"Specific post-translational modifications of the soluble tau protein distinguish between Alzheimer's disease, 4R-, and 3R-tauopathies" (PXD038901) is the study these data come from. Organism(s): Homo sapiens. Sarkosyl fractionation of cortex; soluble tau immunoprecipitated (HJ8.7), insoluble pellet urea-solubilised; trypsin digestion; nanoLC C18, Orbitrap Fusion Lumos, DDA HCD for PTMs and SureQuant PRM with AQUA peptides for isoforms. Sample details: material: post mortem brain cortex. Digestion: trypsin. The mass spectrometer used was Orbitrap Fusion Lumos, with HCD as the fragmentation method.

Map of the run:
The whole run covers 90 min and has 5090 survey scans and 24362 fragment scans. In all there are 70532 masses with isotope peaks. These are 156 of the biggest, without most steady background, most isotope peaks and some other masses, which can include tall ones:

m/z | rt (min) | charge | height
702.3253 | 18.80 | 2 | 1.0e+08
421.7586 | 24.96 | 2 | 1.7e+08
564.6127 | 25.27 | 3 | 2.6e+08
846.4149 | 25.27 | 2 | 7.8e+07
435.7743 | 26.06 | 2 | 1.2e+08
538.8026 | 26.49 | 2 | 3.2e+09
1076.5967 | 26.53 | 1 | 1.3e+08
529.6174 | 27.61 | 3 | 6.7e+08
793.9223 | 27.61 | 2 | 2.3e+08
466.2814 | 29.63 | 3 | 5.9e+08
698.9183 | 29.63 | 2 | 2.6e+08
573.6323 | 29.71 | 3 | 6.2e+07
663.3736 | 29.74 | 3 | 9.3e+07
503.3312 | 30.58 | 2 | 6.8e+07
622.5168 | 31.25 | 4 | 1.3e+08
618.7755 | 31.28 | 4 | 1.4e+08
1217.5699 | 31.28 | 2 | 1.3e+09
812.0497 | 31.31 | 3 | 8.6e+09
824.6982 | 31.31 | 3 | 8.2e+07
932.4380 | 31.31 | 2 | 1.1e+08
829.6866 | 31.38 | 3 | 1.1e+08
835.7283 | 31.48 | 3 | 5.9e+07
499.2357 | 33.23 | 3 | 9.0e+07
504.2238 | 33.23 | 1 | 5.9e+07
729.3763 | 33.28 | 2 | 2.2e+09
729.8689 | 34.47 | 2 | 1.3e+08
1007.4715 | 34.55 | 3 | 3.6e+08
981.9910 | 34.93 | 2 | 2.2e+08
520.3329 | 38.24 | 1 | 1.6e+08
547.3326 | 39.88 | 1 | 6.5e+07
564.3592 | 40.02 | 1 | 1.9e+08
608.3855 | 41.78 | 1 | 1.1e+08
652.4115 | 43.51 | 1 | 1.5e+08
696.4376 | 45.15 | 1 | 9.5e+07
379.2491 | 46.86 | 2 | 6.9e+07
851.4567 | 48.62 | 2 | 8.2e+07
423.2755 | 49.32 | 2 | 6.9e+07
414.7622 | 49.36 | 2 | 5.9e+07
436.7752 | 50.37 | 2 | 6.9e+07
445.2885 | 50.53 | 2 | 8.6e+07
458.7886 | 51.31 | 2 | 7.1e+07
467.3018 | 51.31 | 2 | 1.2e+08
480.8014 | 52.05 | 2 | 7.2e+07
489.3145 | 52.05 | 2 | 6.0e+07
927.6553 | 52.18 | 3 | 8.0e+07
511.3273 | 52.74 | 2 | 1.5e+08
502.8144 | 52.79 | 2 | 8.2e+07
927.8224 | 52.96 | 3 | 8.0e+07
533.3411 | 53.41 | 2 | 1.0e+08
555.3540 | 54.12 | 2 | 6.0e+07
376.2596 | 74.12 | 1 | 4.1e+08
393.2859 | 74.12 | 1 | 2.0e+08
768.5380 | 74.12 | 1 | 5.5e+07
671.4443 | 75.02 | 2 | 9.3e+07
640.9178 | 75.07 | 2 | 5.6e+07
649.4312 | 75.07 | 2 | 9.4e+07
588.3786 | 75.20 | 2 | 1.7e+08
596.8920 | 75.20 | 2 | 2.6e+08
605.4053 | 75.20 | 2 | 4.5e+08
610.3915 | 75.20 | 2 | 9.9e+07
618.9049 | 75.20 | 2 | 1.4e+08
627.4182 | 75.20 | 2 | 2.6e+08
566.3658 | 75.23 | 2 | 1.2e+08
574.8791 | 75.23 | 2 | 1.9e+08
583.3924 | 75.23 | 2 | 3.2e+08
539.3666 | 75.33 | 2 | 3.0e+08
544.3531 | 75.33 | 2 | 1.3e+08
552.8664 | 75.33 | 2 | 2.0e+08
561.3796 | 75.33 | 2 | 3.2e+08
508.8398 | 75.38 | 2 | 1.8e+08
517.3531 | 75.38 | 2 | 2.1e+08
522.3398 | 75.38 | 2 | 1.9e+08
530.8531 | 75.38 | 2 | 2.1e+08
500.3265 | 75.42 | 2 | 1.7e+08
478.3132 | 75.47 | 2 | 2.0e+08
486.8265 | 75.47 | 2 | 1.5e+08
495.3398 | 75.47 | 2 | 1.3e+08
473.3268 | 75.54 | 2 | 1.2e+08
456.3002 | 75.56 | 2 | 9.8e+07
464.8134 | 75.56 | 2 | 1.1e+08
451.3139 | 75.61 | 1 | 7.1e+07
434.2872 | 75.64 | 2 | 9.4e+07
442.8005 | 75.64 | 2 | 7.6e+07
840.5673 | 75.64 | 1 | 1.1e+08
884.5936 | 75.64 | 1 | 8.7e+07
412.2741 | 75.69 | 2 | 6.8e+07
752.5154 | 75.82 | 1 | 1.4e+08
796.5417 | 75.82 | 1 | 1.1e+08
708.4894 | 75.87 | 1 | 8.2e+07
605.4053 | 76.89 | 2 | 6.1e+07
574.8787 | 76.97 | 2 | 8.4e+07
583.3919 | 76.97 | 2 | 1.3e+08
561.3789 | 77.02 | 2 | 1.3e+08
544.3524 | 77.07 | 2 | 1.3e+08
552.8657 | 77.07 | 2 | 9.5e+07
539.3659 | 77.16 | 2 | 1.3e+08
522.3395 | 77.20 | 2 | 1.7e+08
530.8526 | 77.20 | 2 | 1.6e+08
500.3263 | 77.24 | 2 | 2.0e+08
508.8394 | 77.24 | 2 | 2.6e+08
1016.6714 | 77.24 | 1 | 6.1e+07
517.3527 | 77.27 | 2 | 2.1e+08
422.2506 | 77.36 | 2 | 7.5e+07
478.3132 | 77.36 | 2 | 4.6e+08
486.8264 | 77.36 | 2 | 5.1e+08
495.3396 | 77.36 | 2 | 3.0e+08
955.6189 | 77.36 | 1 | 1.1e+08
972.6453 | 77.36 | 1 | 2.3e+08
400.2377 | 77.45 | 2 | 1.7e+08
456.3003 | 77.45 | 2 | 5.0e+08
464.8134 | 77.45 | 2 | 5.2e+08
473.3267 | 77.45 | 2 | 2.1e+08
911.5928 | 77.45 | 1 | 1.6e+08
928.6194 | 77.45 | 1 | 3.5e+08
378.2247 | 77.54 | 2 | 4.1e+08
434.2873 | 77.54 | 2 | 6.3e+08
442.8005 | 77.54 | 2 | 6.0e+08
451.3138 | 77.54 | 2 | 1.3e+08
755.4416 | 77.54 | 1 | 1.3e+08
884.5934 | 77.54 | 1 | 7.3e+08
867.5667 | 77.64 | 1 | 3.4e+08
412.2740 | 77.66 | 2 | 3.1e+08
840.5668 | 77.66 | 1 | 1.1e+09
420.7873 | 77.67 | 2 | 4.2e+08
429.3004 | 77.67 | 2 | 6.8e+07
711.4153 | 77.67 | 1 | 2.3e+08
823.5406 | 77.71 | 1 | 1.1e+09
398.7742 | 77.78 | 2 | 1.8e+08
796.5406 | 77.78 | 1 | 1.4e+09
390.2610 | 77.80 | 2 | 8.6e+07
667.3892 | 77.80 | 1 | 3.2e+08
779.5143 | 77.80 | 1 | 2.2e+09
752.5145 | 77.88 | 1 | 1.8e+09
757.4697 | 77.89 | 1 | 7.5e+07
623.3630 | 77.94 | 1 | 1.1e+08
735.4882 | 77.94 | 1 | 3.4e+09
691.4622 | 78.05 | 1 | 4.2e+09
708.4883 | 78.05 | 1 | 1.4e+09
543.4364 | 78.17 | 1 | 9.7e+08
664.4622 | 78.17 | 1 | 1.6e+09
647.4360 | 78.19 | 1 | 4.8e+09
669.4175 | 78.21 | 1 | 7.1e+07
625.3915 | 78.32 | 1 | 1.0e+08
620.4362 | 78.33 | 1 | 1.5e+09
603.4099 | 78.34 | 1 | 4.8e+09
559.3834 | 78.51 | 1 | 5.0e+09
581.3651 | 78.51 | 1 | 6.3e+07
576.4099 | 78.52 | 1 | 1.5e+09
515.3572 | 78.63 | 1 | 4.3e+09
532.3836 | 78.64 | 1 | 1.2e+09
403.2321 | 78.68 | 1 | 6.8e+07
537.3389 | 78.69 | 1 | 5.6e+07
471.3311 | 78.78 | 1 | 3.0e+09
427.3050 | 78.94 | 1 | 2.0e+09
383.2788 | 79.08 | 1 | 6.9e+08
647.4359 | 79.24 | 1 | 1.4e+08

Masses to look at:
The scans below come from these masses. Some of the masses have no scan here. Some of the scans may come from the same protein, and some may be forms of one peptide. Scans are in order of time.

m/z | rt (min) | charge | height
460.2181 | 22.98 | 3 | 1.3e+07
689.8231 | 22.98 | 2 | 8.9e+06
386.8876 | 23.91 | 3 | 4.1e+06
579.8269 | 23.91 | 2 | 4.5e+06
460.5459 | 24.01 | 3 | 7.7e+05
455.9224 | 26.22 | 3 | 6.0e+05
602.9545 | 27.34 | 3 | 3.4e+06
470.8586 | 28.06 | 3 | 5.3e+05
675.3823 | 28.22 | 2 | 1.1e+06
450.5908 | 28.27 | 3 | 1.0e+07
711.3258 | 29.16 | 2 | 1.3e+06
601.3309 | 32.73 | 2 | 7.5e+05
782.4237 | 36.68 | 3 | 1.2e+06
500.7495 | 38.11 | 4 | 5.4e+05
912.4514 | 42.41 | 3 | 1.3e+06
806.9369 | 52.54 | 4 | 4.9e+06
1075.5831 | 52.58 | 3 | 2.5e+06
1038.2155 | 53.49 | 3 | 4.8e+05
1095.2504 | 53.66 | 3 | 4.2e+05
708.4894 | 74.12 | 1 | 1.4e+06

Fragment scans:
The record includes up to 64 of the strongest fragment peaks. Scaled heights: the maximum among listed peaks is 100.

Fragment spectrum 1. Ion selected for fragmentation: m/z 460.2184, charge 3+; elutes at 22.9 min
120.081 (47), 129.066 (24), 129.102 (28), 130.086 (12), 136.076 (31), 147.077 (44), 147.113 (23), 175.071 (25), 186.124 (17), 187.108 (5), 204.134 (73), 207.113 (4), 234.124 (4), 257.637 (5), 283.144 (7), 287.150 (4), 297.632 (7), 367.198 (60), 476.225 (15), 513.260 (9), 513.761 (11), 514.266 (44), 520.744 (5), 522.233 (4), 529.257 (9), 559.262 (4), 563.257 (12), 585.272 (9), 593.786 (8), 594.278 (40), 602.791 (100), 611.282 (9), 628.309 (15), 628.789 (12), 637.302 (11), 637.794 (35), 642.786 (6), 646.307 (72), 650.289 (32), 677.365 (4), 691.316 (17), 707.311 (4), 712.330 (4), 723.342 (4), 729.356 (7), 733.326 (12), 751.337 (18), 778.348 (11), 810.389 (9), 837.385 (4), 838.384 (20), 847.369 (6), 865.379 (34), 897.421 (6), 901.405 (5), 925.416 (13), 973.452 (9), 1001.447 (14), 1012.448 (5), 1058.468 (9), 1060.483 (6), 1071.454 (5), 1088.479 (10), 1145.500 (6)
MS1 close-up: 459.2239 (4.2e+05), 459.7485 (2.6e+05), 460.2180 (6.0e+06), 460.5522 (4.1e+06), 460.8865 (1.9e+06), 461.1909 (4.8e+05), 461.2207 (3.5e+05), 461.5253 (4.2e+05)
Peak identities: 147.113: y1 +K; 204.134: y2 +G; 367.198: y3 +Y; 514.266: y4 +F; 257.637: y4 2+; 628.309: y5 +N; 729.356: y6 +T; 901.405: y8 +GD; 529.257: y9 2+ +R; 602.791: y10 2+ +F; 646.307: y11 2+ +S; 175.071: b2 +SS; 650.289: b6; 751.337: b7 +T; 865.379: b8 +N; 1012.448: b9 +F; 129.102: y1-H2O; 130.086: y1-NH3; 186.124: y2-H2O; 187.108: y2-NH3; 611.282: y5-NH3; 712.330: y6-NH3; 520.744: y9-NH3 2+; 593.786: y10-H2O 2+; 594.278: y10-NH3 2+; 637.302: y11-H2O 2+; 637.794: y11-NH3 2+; 733.326: b7-H2O; 847.369: b8-H2O; 147.077: a2; 723.342: a7; 837.385: a8; 476.225: internal FRGD; 120.081: immonium F; 136.076: immonium Y
Putative peptide: SSFRGDTNFYGK
Probability correct: 0.99

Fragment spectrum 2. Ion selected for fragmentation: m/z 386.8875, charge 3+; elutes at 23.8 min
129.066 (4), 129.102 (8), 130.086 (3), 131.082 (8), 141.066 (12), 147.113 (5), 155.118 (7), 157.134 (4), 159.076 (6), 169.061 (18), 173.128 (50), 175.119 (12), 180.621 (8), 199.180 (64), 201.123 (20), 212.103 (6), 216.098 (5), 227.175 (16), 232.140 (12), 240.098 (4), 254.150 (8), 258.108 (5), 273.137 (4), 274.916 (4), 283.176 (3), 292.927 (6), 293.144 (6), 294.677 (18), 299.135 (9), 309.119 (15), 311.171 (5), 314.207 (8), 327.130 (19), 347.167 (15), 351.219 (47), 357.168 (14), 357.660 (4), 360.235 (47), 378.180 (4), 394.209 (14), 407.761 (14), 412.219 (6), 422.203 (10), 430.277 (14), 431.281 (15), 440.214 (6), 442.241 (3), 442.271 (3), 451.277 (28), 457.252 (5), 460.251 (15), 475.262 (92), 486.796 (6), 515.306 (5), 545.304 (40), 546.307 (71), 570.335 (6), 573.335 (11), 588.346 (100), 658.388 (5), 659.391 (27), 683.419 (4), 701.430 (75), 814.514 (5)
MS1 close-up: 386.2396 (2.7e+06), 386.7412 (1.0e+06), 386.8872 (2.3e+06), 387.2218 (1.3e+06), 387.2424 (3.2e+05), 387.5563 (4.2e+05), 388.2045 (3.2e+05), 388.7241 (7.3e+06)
Peak identities: 147.113: y1 +K; 360.235: y3 +GR; 180.621: y3 2+; 475.262: y4 +D; 588.346: y5 +L; 294.677: y5 2+; 701.430: y6 +L; 351.219: y6 2+; 814.514: y7 +I; 407.761: y7 2+; 451.277: y8 2+ +S; 486.796: y9 2+ +A; 515.306: y10 2+ +G; 258.108: b3 +EGA; 129.102: y1-H2O; 130.086: y1-NH3; 457.252: y4-H2O; 570.335: y5-H2O; 683.419: y6-H2O; 442.271: y8-H2O 2+; 169.061: b2-H2O; 240.098: b3-H2O; 327.130: b4-H2O; 440.214: b5-H2O; 159.076: a2; 129.066: internal GA; 173.128: internal SI-CO; 199.180: internal IL-CO; 201.123: internal SI; 216.098: internal GAS; 227.175: internal IL; 314.207: internal SIL; 442.241: internal LDGR
Putative peptide: EGASILLDGRK
Probability correct: 0.99

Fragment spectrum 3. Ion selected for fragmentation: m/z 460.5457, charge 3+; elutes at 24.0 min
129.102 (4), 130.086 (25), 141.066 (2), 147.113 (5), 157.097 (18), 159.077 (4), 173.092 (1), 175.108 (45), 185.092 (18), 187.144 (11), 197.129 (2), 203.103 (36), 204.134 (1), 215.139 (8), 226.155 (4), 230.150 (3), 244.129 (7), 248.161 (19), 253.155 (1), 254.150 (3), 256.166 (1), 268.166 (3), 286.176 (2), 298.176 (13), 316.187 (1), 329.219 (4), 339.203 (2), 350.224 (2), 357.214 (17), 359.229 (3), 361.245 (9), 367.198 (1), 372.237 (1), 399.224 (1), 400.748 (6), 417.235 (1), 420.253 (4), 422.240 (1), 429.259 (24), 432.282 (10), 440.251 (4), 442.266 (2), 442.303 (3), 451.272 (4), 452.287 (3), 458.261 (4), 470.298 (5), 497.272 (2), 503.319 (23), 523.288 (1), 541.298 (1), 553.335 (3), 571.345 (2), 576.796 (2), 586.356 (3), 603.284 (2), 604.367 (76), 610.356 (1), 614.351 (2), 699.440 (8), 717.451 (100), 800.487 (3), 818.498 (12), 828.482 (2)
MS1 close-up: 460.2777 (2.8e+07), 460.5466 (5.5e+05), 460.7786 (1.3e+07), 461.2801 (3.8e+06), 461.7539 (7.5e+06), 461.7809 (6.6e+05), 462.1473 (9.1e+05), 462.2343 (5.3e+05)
Peak identities: 147.113: y1 +K; 204.134: y2 +G; 367.198: y3 +Y; 603.284: y10 2+; 129.102: y1-H2O; 130.086: y1-NH3
Putative peptide: SSFRGDTN(deam)FYGK
Probability correct: 0.40
Alternatives: something unlisted (confidence 0.60)

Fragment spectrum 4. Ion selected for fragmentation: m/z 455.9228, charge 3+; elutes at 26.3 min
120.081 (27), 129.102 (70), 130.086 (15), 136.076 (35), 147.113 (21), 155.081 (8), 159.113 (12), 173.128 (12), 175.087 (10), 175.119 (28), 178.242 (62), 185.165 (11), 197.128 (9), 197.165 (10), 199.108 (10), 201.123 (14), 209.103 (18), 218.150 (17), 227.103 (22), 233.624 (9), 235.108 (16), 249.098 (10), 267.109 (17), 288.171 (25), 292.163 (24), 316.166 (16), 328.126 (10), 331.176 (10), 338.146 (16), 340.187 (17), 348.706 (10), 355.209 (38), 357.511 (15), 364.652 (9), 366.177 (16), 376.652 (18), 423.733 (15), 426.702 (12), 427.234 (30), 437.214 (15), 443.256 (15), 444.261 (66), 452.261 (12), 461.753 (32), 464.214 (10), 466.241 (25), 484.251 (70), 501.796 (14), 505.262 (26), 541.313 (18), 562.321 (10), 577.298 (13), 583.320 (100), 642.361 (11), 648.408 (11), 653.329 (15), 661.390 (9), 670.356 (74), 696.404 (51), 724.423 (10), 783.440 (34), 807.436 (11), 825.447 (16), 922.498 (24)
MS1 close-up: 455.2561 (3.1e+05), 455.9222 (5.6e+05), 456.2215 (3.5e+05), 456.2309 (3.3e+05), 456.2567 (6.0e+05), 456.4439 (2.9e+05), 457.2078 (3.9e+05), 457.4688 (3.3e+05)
Peak identities: 147.113: y1 +K; 218.150: y2 +A; 355.209: y3 +H; 484.251: y4 +E; 583.320: y5 +V; 292.163: y5 2+; 696.404: y6 +L; 348.706: y6 2+; 825.447: y7 +E; 922.498: y8 +P; 461.753: y8 2+; 331.176: b2 +KW(ox); 444.261: b3 +L; 541.313: b4 +P; 670.356: b5 +E; 783.440: b6 +L; 129.102: y1-H2O; 130.086: y1-NH3; 201.123: y2-NH3; 466.241: y4-H2O; 233.624: y4-H2O 2+; 807.436: y7-H2O; 427.234: b3-NH3; 653.329: b5-NH3; 642.361: a5; 199.108: internal PE-CO; 209.103: internal HA; 227.103: internal PE; 249.098: internal EH-H2O; 267.109: internal EH; 288.171: internal W(ox)L-CO; 316.166: internal W(ox)L; 338.146: internal EHA; 340.187: internal LPE; 366.177: internal VEH; 437.214: internal VEHA
Putative peptide: KW(ox)LPELVEHAK
Probability correct: 0.75
Alternatives: something unlisted (confidence 0.25)

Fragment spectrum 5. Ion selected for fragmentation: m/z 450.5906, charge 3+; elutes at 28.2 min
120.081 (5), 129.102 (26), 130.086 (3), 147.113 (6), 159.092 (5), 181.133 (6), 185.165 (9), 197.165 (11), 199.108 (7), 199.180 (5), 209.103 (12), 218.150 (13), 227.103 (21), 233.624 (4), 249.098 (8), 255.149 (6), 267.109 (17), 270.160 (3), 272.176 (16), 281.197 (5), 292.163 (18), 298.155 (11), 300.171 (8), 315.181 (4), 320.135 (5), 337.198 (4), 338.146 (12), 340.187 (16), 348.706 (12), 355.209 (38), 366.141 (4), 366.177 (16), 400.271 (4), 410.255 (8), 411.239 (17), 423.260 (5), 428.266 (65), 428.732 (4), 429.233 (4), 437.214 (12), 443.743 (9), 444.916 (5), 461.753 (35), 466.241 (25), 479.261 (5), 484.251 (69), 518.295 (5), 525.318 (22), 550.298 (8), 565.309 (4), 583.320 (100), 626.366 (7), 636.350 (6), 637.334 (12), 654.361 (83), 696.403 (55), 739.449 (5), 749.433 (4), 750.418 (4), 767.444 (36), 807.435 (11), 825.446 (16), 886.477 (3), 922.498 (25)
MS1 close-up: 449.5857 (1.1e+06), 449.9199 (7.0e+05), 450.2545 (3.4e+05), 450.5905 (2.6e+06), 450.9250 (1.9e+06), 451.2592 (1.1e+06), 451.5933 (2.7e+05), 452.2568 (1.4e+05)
Peak identities: 147.113: y1 +K; 218.150: y2 +A; 355.209: y3 +H; 484.251: y4 +E; 583.320: y5 +V; 292.163: y5 2+; 696.403: y6 +L; 348.706: y6 2+; 825.446: y7 +E; 922.498: y8 +P; 461.753: y8 2+; 518.295: y9 2+ +L; 315.181: b2 +KW; 428.266: b3 +L; 525.318: b4 +P; 654.361: b5 +E; 767.444: b6 +L; 129.102: y1-H2O; 130.086: y1-NH3; 337.198: y3-H2O; 466.241: y4-H2O; 233.624: y4-H2O 2+; 565.309: y5-H2O; 807.435: y7-H2O; 298.155: b2-NH3; 410.255: b3-H2O; 411.239: b3-NH3; 636.350: b5-H2O; 637.334: b5-NH3; 749.433: b6-H2O; 750.418: b6-NH3; 400.271: a3; 626.366: a5; 739.449: a6; 444.916: parent-NH3 3+; 199.108: internal PE-CO; 209.103: internal HA; 227.103: internal PE; 249.098: internal EH-H2O; 267.109: internal EH; 272.176: internal WL-CO; 300.171: internal WL; 320.135: internal EHA-H2O; 338.146: internal EHA; 340.187: internal LPE; 366.177: internal VEH; 437.214: internal VEHA; 479.261: internal LVEH; 159.092: immonium W
Putative peptide: KWLPELVEHAK
Probability correct: 0.99

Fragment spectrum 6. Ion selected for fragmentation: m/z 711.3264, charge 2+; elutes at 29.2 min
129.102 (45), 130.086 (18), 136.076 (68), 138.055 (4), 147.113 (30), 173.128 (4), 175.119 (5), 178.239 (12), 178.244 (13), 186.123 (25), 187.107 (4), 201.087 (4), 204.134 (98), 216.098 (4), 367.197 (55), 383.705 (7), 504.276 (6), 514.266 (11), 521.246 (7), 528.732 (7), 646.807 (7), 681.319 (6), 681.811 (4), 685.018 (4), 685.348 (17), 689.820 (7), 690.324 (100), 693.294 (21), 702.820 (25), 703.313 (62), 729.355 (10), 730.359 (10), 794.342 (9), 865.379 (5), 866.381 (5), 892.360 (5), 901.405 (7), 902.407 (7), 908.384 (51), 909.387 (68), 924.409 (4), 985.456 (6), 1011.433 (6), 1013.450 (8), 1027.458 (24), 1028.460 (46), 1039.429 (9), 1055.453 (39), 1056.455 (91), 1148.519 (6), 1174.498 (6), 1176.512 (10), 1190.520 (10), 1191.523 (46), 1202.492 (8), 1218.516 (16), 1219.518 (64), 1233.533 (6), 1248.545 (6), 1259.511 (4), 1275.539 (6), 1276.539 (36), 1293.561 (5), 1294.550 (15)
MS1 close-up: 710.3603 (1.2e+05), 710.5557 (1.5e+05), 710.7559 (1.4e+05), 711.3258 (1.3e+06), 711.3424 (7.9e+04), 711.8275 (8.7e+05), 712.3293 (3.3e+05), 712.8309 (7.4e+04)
Relative to scan 1, this peptide measures about 43.00 Da heavier. Recurring here: scan 1's y1, y2, y3, y4, y6 and y8. Shifted by that mass: that scan's b6 to 693.294, b7 to 794.342, b8 to 908.384, b9 to 1055.453.
Peak identities: 147.113: y1 +K; 204.134: y2 +G; 367.197: y3 +Y; 514.266: y4 +F; 729.355: y6 +TN; 901.405: y8 +GD; 521.246: b4; 693.294: b6 +GD; 794.342: b7 +T; 908.384: b8 +N; 1055.453: b9 +F; 1218.516: b10 +Y; 1275.539: b11 +G; 129.102: y1-H2O; 130.086: y1-NH3; 186.123: y2-H2O; 187.107: y2-NH3; 1027.458: a9; 1190.520: a10; 136.076: immonium Y; 902.407: y8 M+1
Putative peptide: (carb)-SSFRGDTNFYGK
Probability correct: 0.80
Alternatives: something unlisted (confidence 0.20)

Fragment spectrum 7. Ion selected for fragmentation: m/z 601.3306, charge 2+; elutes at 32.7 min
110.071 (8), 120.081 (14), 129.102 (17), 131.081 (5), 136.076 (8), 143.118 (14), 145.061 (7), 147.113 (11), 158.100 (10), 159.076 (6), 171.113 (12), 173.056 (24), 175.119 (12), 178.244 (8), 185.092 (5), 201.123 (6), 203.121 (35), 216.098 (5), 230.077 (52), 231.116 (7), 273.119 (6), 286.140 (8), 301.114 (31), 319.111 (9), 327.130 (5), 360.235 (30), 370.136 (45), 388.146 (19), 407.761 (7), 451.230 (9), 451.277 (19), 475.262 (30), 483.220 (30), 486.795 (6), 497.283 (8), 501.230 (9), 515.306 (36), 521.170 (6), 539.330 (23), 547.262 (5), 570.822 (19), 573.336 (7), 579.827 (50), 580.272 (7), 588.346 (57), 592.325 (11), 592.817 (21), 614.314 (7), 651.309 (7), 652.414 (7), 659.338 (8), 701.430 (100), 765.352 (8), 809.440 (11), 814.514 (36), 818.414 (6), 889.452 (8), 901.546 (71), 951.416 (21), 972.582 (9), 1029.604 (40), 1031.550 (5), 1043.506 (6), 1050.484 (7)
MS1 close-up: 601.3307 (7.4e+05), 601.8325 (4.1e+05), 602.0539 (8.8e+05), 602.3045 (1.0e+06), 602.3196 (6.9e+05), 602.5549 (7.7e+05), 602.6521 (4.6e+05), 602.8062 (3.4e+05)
Against scan 2, the neutral mass is about 43.01 Da heavier. The peaks in common include that scan's y4, y5, y6, y7, y7 2+, y8 2+, y9 2+ and y10 2+. Moved by the same mass: that scan's b3 to 301.114.
Peak identities: 147.113: y1 +K; 360.235: y3 +GR; 475.262: y4 +D; 588.346: y5 +L; 701.430: y6 +L; 814.514: y7 +I; 407.761: y7 2+; 901.546: y8 +S; 451.277: y8 2+; 972.582: y9 +A; 486.795: y9 2+; 1029.604: y10 +G; 515.306: y10 2+; 173.056: b1 +(carb)-E; 230.077: b2 +G; 301.114: b3 +A; 388.146: b4 +S; 501.230: b5 +I; 614.314: b6 +L; 129.102: y1-H2O; 370.136: b4-H2O; 483.220: b5-H2O; 145.061: a1; 273.119: a3; 592.325: parent-H2O 2+; 592.817: parent-NH3 2+; 131.081: internal AS-CO; 159.076: internal AS; 201.123: internal SI; 216.098: internal GAS; 286.140: internal LDG
Putative peptide: (carb)-EGASILLDGRK
Probability correct: 0.90

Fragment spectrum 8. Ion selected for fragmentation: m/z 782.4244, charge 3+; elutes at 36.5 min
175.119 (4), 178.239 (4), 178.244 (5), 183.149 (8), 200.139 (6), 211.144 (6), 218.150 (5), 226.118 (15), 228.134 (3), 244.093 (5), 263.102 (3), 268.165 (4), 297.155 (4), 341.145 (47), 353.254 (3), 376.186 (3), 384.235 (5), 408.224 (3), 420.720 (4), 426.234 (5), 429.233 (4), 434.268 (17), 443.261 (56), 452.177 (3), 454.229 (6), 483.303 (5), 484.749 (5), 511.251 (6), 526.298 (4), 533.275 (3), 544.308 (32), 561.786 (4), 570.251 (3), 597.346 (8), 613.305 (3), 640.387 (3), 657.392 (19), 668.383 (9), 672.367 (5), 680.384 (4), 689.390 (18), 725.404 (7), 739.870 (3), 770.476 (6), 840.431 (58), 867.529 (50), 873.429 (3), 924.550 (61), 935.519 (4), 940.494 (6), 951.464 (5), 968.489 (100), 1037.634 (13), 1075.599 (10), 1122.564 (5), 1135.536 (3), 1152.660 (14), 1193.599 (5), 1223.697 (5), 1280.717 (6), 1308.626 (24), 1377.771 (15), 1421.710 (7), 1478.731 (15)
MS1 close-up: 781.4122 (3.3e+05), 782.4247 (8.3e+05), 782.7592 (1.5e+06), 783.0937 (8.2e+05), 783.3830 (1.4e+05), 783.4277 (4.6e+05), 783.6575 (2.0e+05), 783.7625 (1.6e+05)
Peak identities: 218.150: y2 +AK; 443.261: y4 +PQ; 544.308: y5 +T; 657.392: y6 +I; 770.476: y7 +L; 867.529: y8 +P; 434.268: y8 2+; 924.550: y9 +G; 1037.634: y10 +L; 1152.660: y11 +D; 1223.697: y12 +A; 1280.717: y13 +G; 1377.771: y14 +P; 689.390: y14 2+; 228.134: b2 +NL; 384.235: b3 +R; 483.303: b4 +V; 597.346: b5 +N; 668.383: b6 +A; 725.404: b7 +G; 840.431: b8 +D; 420.720: b8 2+; 968.489: b9 +Q; 484.749: b9 2+; 533.275: b10 2+ +P; 1122.564: b11 +G; 561.786: b11 2+; 1193.599: b12 +A; 1308.626: b13 +D; 1421.710: b14 +L; 1478.731: b15 +G; 739.870: b15 2+; 426.234: y4-NH3; 526.298: y5-H2O; 680.384: y14-H2O 2+; 951.464: b9-NH3; 200.139: a2; 640.387: a6; 940.494: a9; 183.149: internal PL-CO; 211.144: internal PL; 226.118: internal QP; 244.093: internal DQ; 268.165: internal LGP; 297.155: internal PQA; 341.145: internal DQP; 454.229: internal PGADL; 511.251: internal PGADLG
Putative peptide: NLRVNAGDQPGADLGPLITPQAK
Probability correct: 0.99

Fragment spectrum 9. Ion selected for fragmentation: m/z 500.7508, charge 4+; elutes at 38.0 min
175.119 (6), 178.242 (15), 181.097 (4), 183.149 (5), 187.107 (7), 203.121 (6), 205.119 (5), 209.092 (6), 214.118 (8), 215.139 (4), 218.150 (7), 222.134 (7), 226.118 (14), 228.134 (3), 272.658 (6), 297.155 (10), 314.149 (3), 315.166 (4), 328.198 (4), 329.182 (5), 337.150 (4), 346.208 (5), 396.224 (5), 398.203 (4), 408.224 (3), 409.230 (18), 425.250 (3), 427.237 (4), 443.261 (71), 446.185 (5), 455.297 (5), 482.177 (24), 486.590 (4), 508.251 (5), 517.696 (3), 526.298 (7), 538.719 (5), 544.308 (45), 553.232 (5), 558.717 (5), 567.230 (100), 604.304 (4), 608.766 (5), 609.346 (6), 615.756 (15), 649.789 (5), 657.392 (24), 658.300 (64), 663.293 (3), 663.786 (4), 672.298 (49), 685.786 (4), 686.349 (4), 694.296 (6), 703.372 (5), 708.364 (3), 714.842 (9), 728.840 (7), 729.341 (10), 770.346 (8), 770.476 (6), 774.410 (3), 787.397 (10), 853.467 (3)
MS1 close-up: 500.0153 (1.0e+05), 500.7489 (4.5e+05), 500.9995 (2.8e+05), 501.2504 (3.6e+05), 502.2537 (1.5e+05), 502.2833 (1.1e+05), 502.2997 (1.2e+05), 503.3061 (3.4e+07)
Peak identities: 218.150: y2 +AK; 346.208: y3 +Q; 443.261: y4 +P; 222.134: y4 2+; 544.308: y5 +T; 272.658: y5 2+; 657.392: y6 +I; 770.476: y7 +L; 708.364: y14 2+; 214.118: b2 +VN; 328.198: y3-H2O; 329.182: y3-NH3; 425.250: y4-H2O; 526.298: y5-H2O; 226.118: internal PGA; 297.155: internal PQA; 398.203: internal TPQA
Putative peptide: VNAGDQPGADLGPLITPQAK with a potassium ion in place of a proton (+37.956 Da) (unlocalised)
Probability correct: 0.40
Alternatives: something unlisted (confidence 0.60)

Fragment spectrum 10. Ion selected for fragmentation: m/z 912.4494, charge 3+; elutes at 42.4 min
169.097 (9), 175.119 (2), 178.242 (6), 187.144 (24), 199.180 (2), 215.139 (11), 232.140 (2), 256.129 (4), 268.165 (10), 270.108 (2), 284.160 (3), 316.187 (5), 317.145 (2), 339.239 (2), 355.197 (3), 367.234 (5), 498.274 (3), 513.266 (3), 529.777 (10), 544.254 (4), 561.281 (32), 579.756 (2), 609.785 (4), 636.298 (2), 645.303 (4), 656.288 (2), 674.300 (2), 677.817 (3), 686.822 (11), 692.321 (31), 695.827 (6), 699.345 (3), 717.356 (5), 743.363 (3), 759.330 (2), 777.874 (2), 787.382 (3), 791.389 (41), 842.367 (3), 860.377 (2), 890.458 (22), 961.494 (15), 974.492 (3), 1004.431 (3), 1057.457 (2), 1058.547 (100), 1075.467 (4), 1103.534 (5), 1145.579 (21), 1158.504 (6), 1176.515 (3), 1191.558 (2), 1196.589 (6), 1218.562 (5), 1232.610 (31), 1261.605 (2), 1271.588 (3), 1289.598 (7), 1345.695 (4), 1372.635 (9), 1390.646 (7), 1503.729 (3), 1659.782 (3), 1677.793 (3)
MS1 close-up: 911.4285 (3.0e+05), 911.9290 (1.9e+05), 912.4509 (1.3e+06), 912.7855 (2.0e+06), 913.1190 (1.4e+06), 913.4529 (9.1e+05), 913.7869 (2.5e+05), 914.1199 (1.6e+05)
Peak identities: 175.119: y1 +R; 232.140: y2 +G; 561.281: y5 +PTM; 692.321: y6 +M; 791.389: y7 +V; 890.458: y8 +V; 961.494: y9 +A; 1058.547: y10 +P; 529.777: y10 2+; 1145.579: y11 +S; 1232.610: y12 +S; 1345.695: y13 +L; 215.139: b2 +TI; 316.187: b3 +T; 717.356: b6 +SQW; 974.492: b8 +KE; 1103.534: b9 +E; 1218.562: b10 +D; 609.785: b10 2+; 1289.598: b11 +A; 645.303: b11 2+; 1390.646: b12 +T; 695.827: b12 2+; 1503.729: b13 +L; 1677.793: b15 +SS; 544.254: y5-NH3; 513.266: b5-H2O; 699.345: b6-H2O; 1271.588: b11-H2O; 636.298: b11-H2O 2+; 1372.635: b12-H2O; 686.822: b12-H2O 2+; 743.363: b13-H2O 2+; 1659.782: b15-H2O; 187.144: a2; 1261.605: a11; 169.097: internal PA; 256.129: internal SPA; 268.165: internal PAV; 317.145: internal TSQ; 355.197: internal SPAV; 367.234: internal PAVV; 498.274: internal PAVVM
Putative peptide: TITSQWKEEDATLSSPAVVMPTMGR
Probability correct: 0.99

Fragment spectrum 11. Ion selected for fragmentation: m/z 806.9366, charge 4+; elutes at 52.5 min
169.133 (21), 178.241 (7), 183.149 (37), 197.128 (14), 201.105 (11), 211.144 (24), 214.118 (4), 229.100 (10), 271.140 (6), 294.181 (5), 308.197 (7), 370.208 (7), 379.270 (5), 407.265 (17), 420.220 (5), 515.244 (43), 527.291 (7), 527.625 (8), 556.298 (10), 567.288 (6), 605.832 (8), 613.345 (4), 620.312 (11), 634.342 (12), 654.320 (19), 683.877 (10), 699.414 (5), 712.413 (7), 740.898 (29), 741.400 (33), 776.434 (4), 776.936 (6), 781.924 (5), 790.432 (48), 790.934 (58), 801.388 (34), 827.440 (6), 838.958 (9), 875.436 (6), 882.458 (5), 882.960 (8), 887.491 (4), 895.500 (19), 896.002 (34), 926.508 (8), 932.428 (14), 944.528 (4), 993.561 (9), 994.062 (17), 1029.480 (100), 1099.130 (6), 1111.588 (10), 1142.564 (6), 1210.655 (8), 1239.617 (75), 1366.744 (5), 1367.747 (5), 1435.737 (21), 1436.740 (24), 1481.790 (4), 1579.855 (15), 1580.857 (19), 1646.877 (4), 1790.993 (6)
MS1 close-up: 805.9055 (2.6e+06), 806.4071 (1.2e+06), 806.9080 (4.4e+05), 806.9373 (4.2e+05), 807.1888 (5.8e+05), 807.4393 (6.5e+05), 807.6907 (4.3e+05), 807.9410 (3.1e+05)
Peak identities: 420.220: y4; 567.288: y5 +F; 654.320: y6 +S; 801.388: y7 +F; 932.428: y8 +M; 1029.480: y9 +P; 515.244: y9 2+; 1142.564: y10 +L; 1239.617: y11 +P; 620.312: y11 2+; 1435.737: y13 +PV; 613.345: b5; 712.413: b6 +V; 827.440: b7 +D; 926.508: b8 +V; 1111.588: b10 +GQ; 556.298: b10 2+; 1210.655: b11 +V; 605.832: b11 2+; 634.342: b12 2+ +G; 1366.744: b13 +V; 683.877: b13 2+; 740.898: b14 2+ +N; 1579.855: b15 +V; 790.432: b15 2+; 527.291: b15 3+; 838.958: b16 2+ +P; 895.500: b17 2+ +I; 993.561: b19 2+ +PV; 781.924: b15-NH3 2+; 169.133: internal VP-CO; 183.149: internal PI-CO; 197.128: internal VP; 201.105: internal PM-CO; 211.144: internal PI; 214.118: internal VN; 229.100: internal PM; 271.140: internal GVN; 294.181: internal PVP; 308.197: internal PIP; 370.208: internal VGVN; 407.265: internal VPIP; 527.625: b15 3+ M+1; 741.400: b14 2+ M+1; 790.934: b15 2+ M+1; 896.002: b17 2+ M+1; 994.062: b19 2+ M+1; 1367.747: b13 M+1; 1436.740: y13 M+1; 1580.857: b15 M+1
Putative peptide: KYAHLVDVGQVGVNVPIPVPLPMFSFTGSR
Probability correct: 0.99

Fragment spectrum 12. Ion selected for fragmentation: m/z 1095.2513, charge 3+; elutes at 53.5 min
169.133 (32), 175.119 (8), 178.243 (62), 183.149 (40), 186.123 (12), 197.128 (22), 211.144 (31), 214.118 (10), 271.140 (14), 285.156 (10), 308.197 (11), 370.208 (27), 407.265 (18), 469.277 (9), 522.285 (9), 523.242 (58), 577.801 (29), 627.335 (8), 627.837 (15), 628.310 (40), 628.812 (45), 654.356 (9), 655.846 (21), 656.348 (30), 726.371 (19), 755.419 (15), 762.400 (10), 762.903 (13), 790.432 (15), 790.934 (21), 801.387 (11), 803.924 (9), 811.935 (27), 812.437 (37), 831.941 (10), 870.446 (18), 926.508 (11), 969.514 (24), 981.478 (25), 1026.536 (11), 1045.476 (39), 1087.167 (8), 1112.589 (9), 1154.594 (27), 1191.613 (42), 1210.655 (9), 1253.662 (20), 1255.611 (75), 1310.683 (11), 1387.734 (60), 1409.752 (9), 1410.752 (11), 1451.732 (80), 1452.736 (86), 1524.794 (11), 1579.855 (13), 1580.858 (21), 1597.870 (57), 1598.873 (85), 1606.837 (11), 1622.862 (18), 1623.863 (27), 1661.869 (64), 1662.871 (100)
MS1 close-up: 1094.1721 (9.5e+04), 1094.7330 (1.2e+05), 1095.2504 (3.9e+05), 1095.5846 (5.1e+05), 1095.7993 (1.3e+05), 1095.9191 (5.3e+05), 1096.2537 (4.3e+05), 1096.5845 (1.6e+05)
Peak identities: 175.119: y1 +R; 801.387: y7; 1045.476: y9 +PM(ox); 523.242: y9 2+; 1255.611: y11 +PL; 628.310: y11 2+; 1451.732: y13 +PV; 726.371: y13 2+; 1661.869: y15 +PI; 656.348: b5; 755.419: b6 +V; 870.446: b7 +D; 969.514: b8 +V; 1026.536: b9 +G; 1154.594: b10 +Q; 577.801: b10 2+; 1253.662: b11 +V; 627.335: b11 2+; 1310.683: b12 +G; 655.846: b12 2+; 1409.752: b13 +V; 762.400: b14 2+ +N; 1622.862: b15 +V; 811.935: b15 2+; 981.478: y9-CH4SO; 1191.613: y11-CH4SO; 1387.734: y13-CH4SO; 1597.870: y15-CH4SO; 271.140: internal GVN; 285.156: internal VGQ; 308.197: internal PIP; 370.208: internal VGVN; 407.265: internal VPIP; 628.812: y11 2+ M+1; 762.903: b14 2+ M+1; 812.437: b15 2+ M+1; 1410.752: b13 M+1; 1452.736: y13 M+1; 1598.873: y15-CH4SO M+1; 1623.863: b15 M+1; 1662.871: y15 M+1
Putative peptide: K(carb)YAHLVDVGQVGVNVPIPVPLPM(ox)FSFTGSR
Probability correct: 0.45
Alternatives: (carb)-KYAHLVDVGQVGVNVPIPVPLPM(ox)FSFTGSR (confidence 0.30); (carb)-KYAHLVDVGQVGVNVPIPVPLP(ox)MFSFTGSR (confidence 0.05); something unlisted (confidence 0.20)
Positional isomers that this scan does not fully resolve.

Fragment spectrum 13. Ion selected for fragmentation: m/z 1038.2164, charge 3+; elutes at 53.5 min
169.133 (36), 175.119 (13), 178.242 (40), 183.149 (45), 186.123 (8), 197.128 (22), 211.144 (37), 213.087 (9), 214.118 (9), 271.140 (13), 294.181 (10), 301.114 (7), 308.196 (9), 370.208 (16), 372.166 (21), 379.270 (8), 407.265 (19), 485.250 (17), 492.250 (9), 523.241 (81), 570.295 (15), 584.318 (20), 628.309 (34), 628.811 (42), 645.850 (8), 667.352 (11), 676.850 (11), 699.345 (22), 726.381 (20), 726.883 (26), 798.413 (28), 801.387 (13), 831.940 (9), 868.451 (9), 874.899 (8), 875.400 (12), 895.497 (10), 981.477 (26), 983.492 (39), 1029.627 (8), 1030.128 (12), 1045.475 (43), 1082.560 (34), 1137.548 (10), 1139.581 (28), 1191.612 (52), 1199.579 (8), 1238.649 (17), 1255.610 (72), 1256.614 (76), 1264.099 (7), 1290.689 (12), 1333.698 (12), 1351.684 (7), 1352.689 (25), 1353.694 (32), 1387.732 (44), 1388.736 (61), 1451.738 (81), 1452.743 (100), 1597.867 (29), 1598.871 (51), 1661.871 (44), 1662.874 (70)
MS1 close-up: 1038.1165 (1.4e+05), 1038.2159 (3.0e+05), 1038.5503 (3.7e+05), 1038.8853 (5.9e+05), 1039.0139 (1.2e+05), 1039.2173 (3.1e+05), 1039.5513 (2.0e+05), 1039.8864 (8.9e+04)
Peak identities: 175.119: y1 +R; 801.387: y7; 1045.475: y9 +PM(ox); 523.241: y9 2+; 1255.610: y11 +PL; 628.309: y11 2+; 372.166: b3 +YAH; 485.250: b4 +L; 584.318: b5 +V; 699.345: b6 +D; 798.413: b7 +V; 983.492: b9 +GQ; 492.250: b9 2+; 1082.560: b10 +V; 1139.581: b11 +G; 570.295: b11 2+; 1238.649: b12 +V; 1352.689: b13 +N; 676.850: b13 2+; 726.381: b14 2+ +V; 981.477: y9-CH4SO; 1191.612: y11-CH4SO; 1290.689: y12-CH4SO; 1387.732: y13-CH4SO; 1597.867: y15-CH4SO; 1388.736: b26-H2O 2+; 169.133: internal VP-CO; 183.149: internal PI-CO; 186.123: internal VN-CO; 197.128: internal VP; 211.144: internal PI; 214.118: internal VN; 271.140: internal GVN; 294.181: internal PVP; 308.196: internal PIP; 370.208: internal VGVN; 407.265: internal VPIP; 628.811: y11 2+ M+1; 726.883: b14 2+ M+1; 1256.614: y11 M+1; 1353.694: b13 M+1; 1598.871: y15-CH4SO M+1
Putative peptide: YAHLVDVGQVGVNVPIPVPLPM(ox)FSFTGSR
Probability correct: 0.99

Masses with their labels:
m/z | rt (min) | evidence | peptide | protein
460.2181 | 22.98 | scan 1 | SSFRGDTNFYGK | ALDH6A1
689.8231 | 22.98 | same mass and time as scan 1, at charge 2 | SSFRGDTNFYGK | ALDH6A1
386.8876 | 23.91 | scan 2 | EGASILLDGRK | ALDH6A1
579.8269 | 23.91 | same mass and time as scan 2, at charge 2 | EGASILLDGRK | ALDH6A1
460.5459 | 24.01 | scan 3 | SSFRGDTN(deam)FYGK (only a guess) | ALDH6A1, if the peptide is right
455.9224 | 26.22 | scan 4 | KW(ox)LPELVEHAK (uncertain) | ALDH6A1, if the peptide is right
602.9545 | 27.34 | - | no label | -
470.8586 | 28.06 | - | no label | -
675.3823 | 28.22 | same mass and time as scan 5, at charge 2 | KWLPELVEHAK | ALDH6A1
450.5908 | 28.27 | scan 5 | KWLPELVEHAK | ALDH6A1
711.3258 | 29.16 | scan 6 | (carb)-SSFRGDTNFYGK (uncertain) | ALDH6A1, if the peptide is right
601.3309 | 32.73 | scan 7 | (carb)-EGASILLDGRK | ALDH6A1
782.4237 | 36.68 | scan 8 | NLRVNAGDQPGADLGPLITPQAK | ALDH6A1
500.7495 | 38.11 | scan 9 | VNAGDQPGADLGPLITPQAK, carrying a potassium ion in place of a proton (+37.956 Da) at an undetermined site (only a guess) | ALDH6A1, if the peptide is right
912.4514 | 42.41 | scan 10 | TITSQWKEEDATLSSPAVVMPTMGR | ALDH6A1
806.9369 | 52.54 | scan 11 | KYAHLVDVGQVGVNVPIPVPLPMFSFTGSR | ALDH6A1
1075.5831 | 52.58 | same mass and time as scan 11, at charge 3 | KYAHLVDVGQVGVNVPIPVPLPMFSFTGSR | ALDH6A1
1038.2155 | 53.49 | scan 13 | YAHLVDVGQVGVNVPIPVPLPM(ox)FSFTGSR | ALDH6A1
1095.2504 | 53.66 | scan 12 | K(carb)YAHLVDVGQVGVNVPIPVPLPM(ox)FSFTGSR (site uncertain) | ALDH6A1
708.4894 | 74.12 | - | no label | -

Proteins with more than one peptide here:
- Scans 1, 2, 5, 7, 8, 10, 11, 12 and 13: 7 peptides of Methylmalonate-semialdehyde/malonate-semialdehyde dehydrogenase [acylating], mitochondrial (ALDH6A1, Q02252). These scans cover residues 331-364, 377-387, 459-500 and 511-535 of its 535 residues. Scans 3, 4, 6 and 9 may belong here too.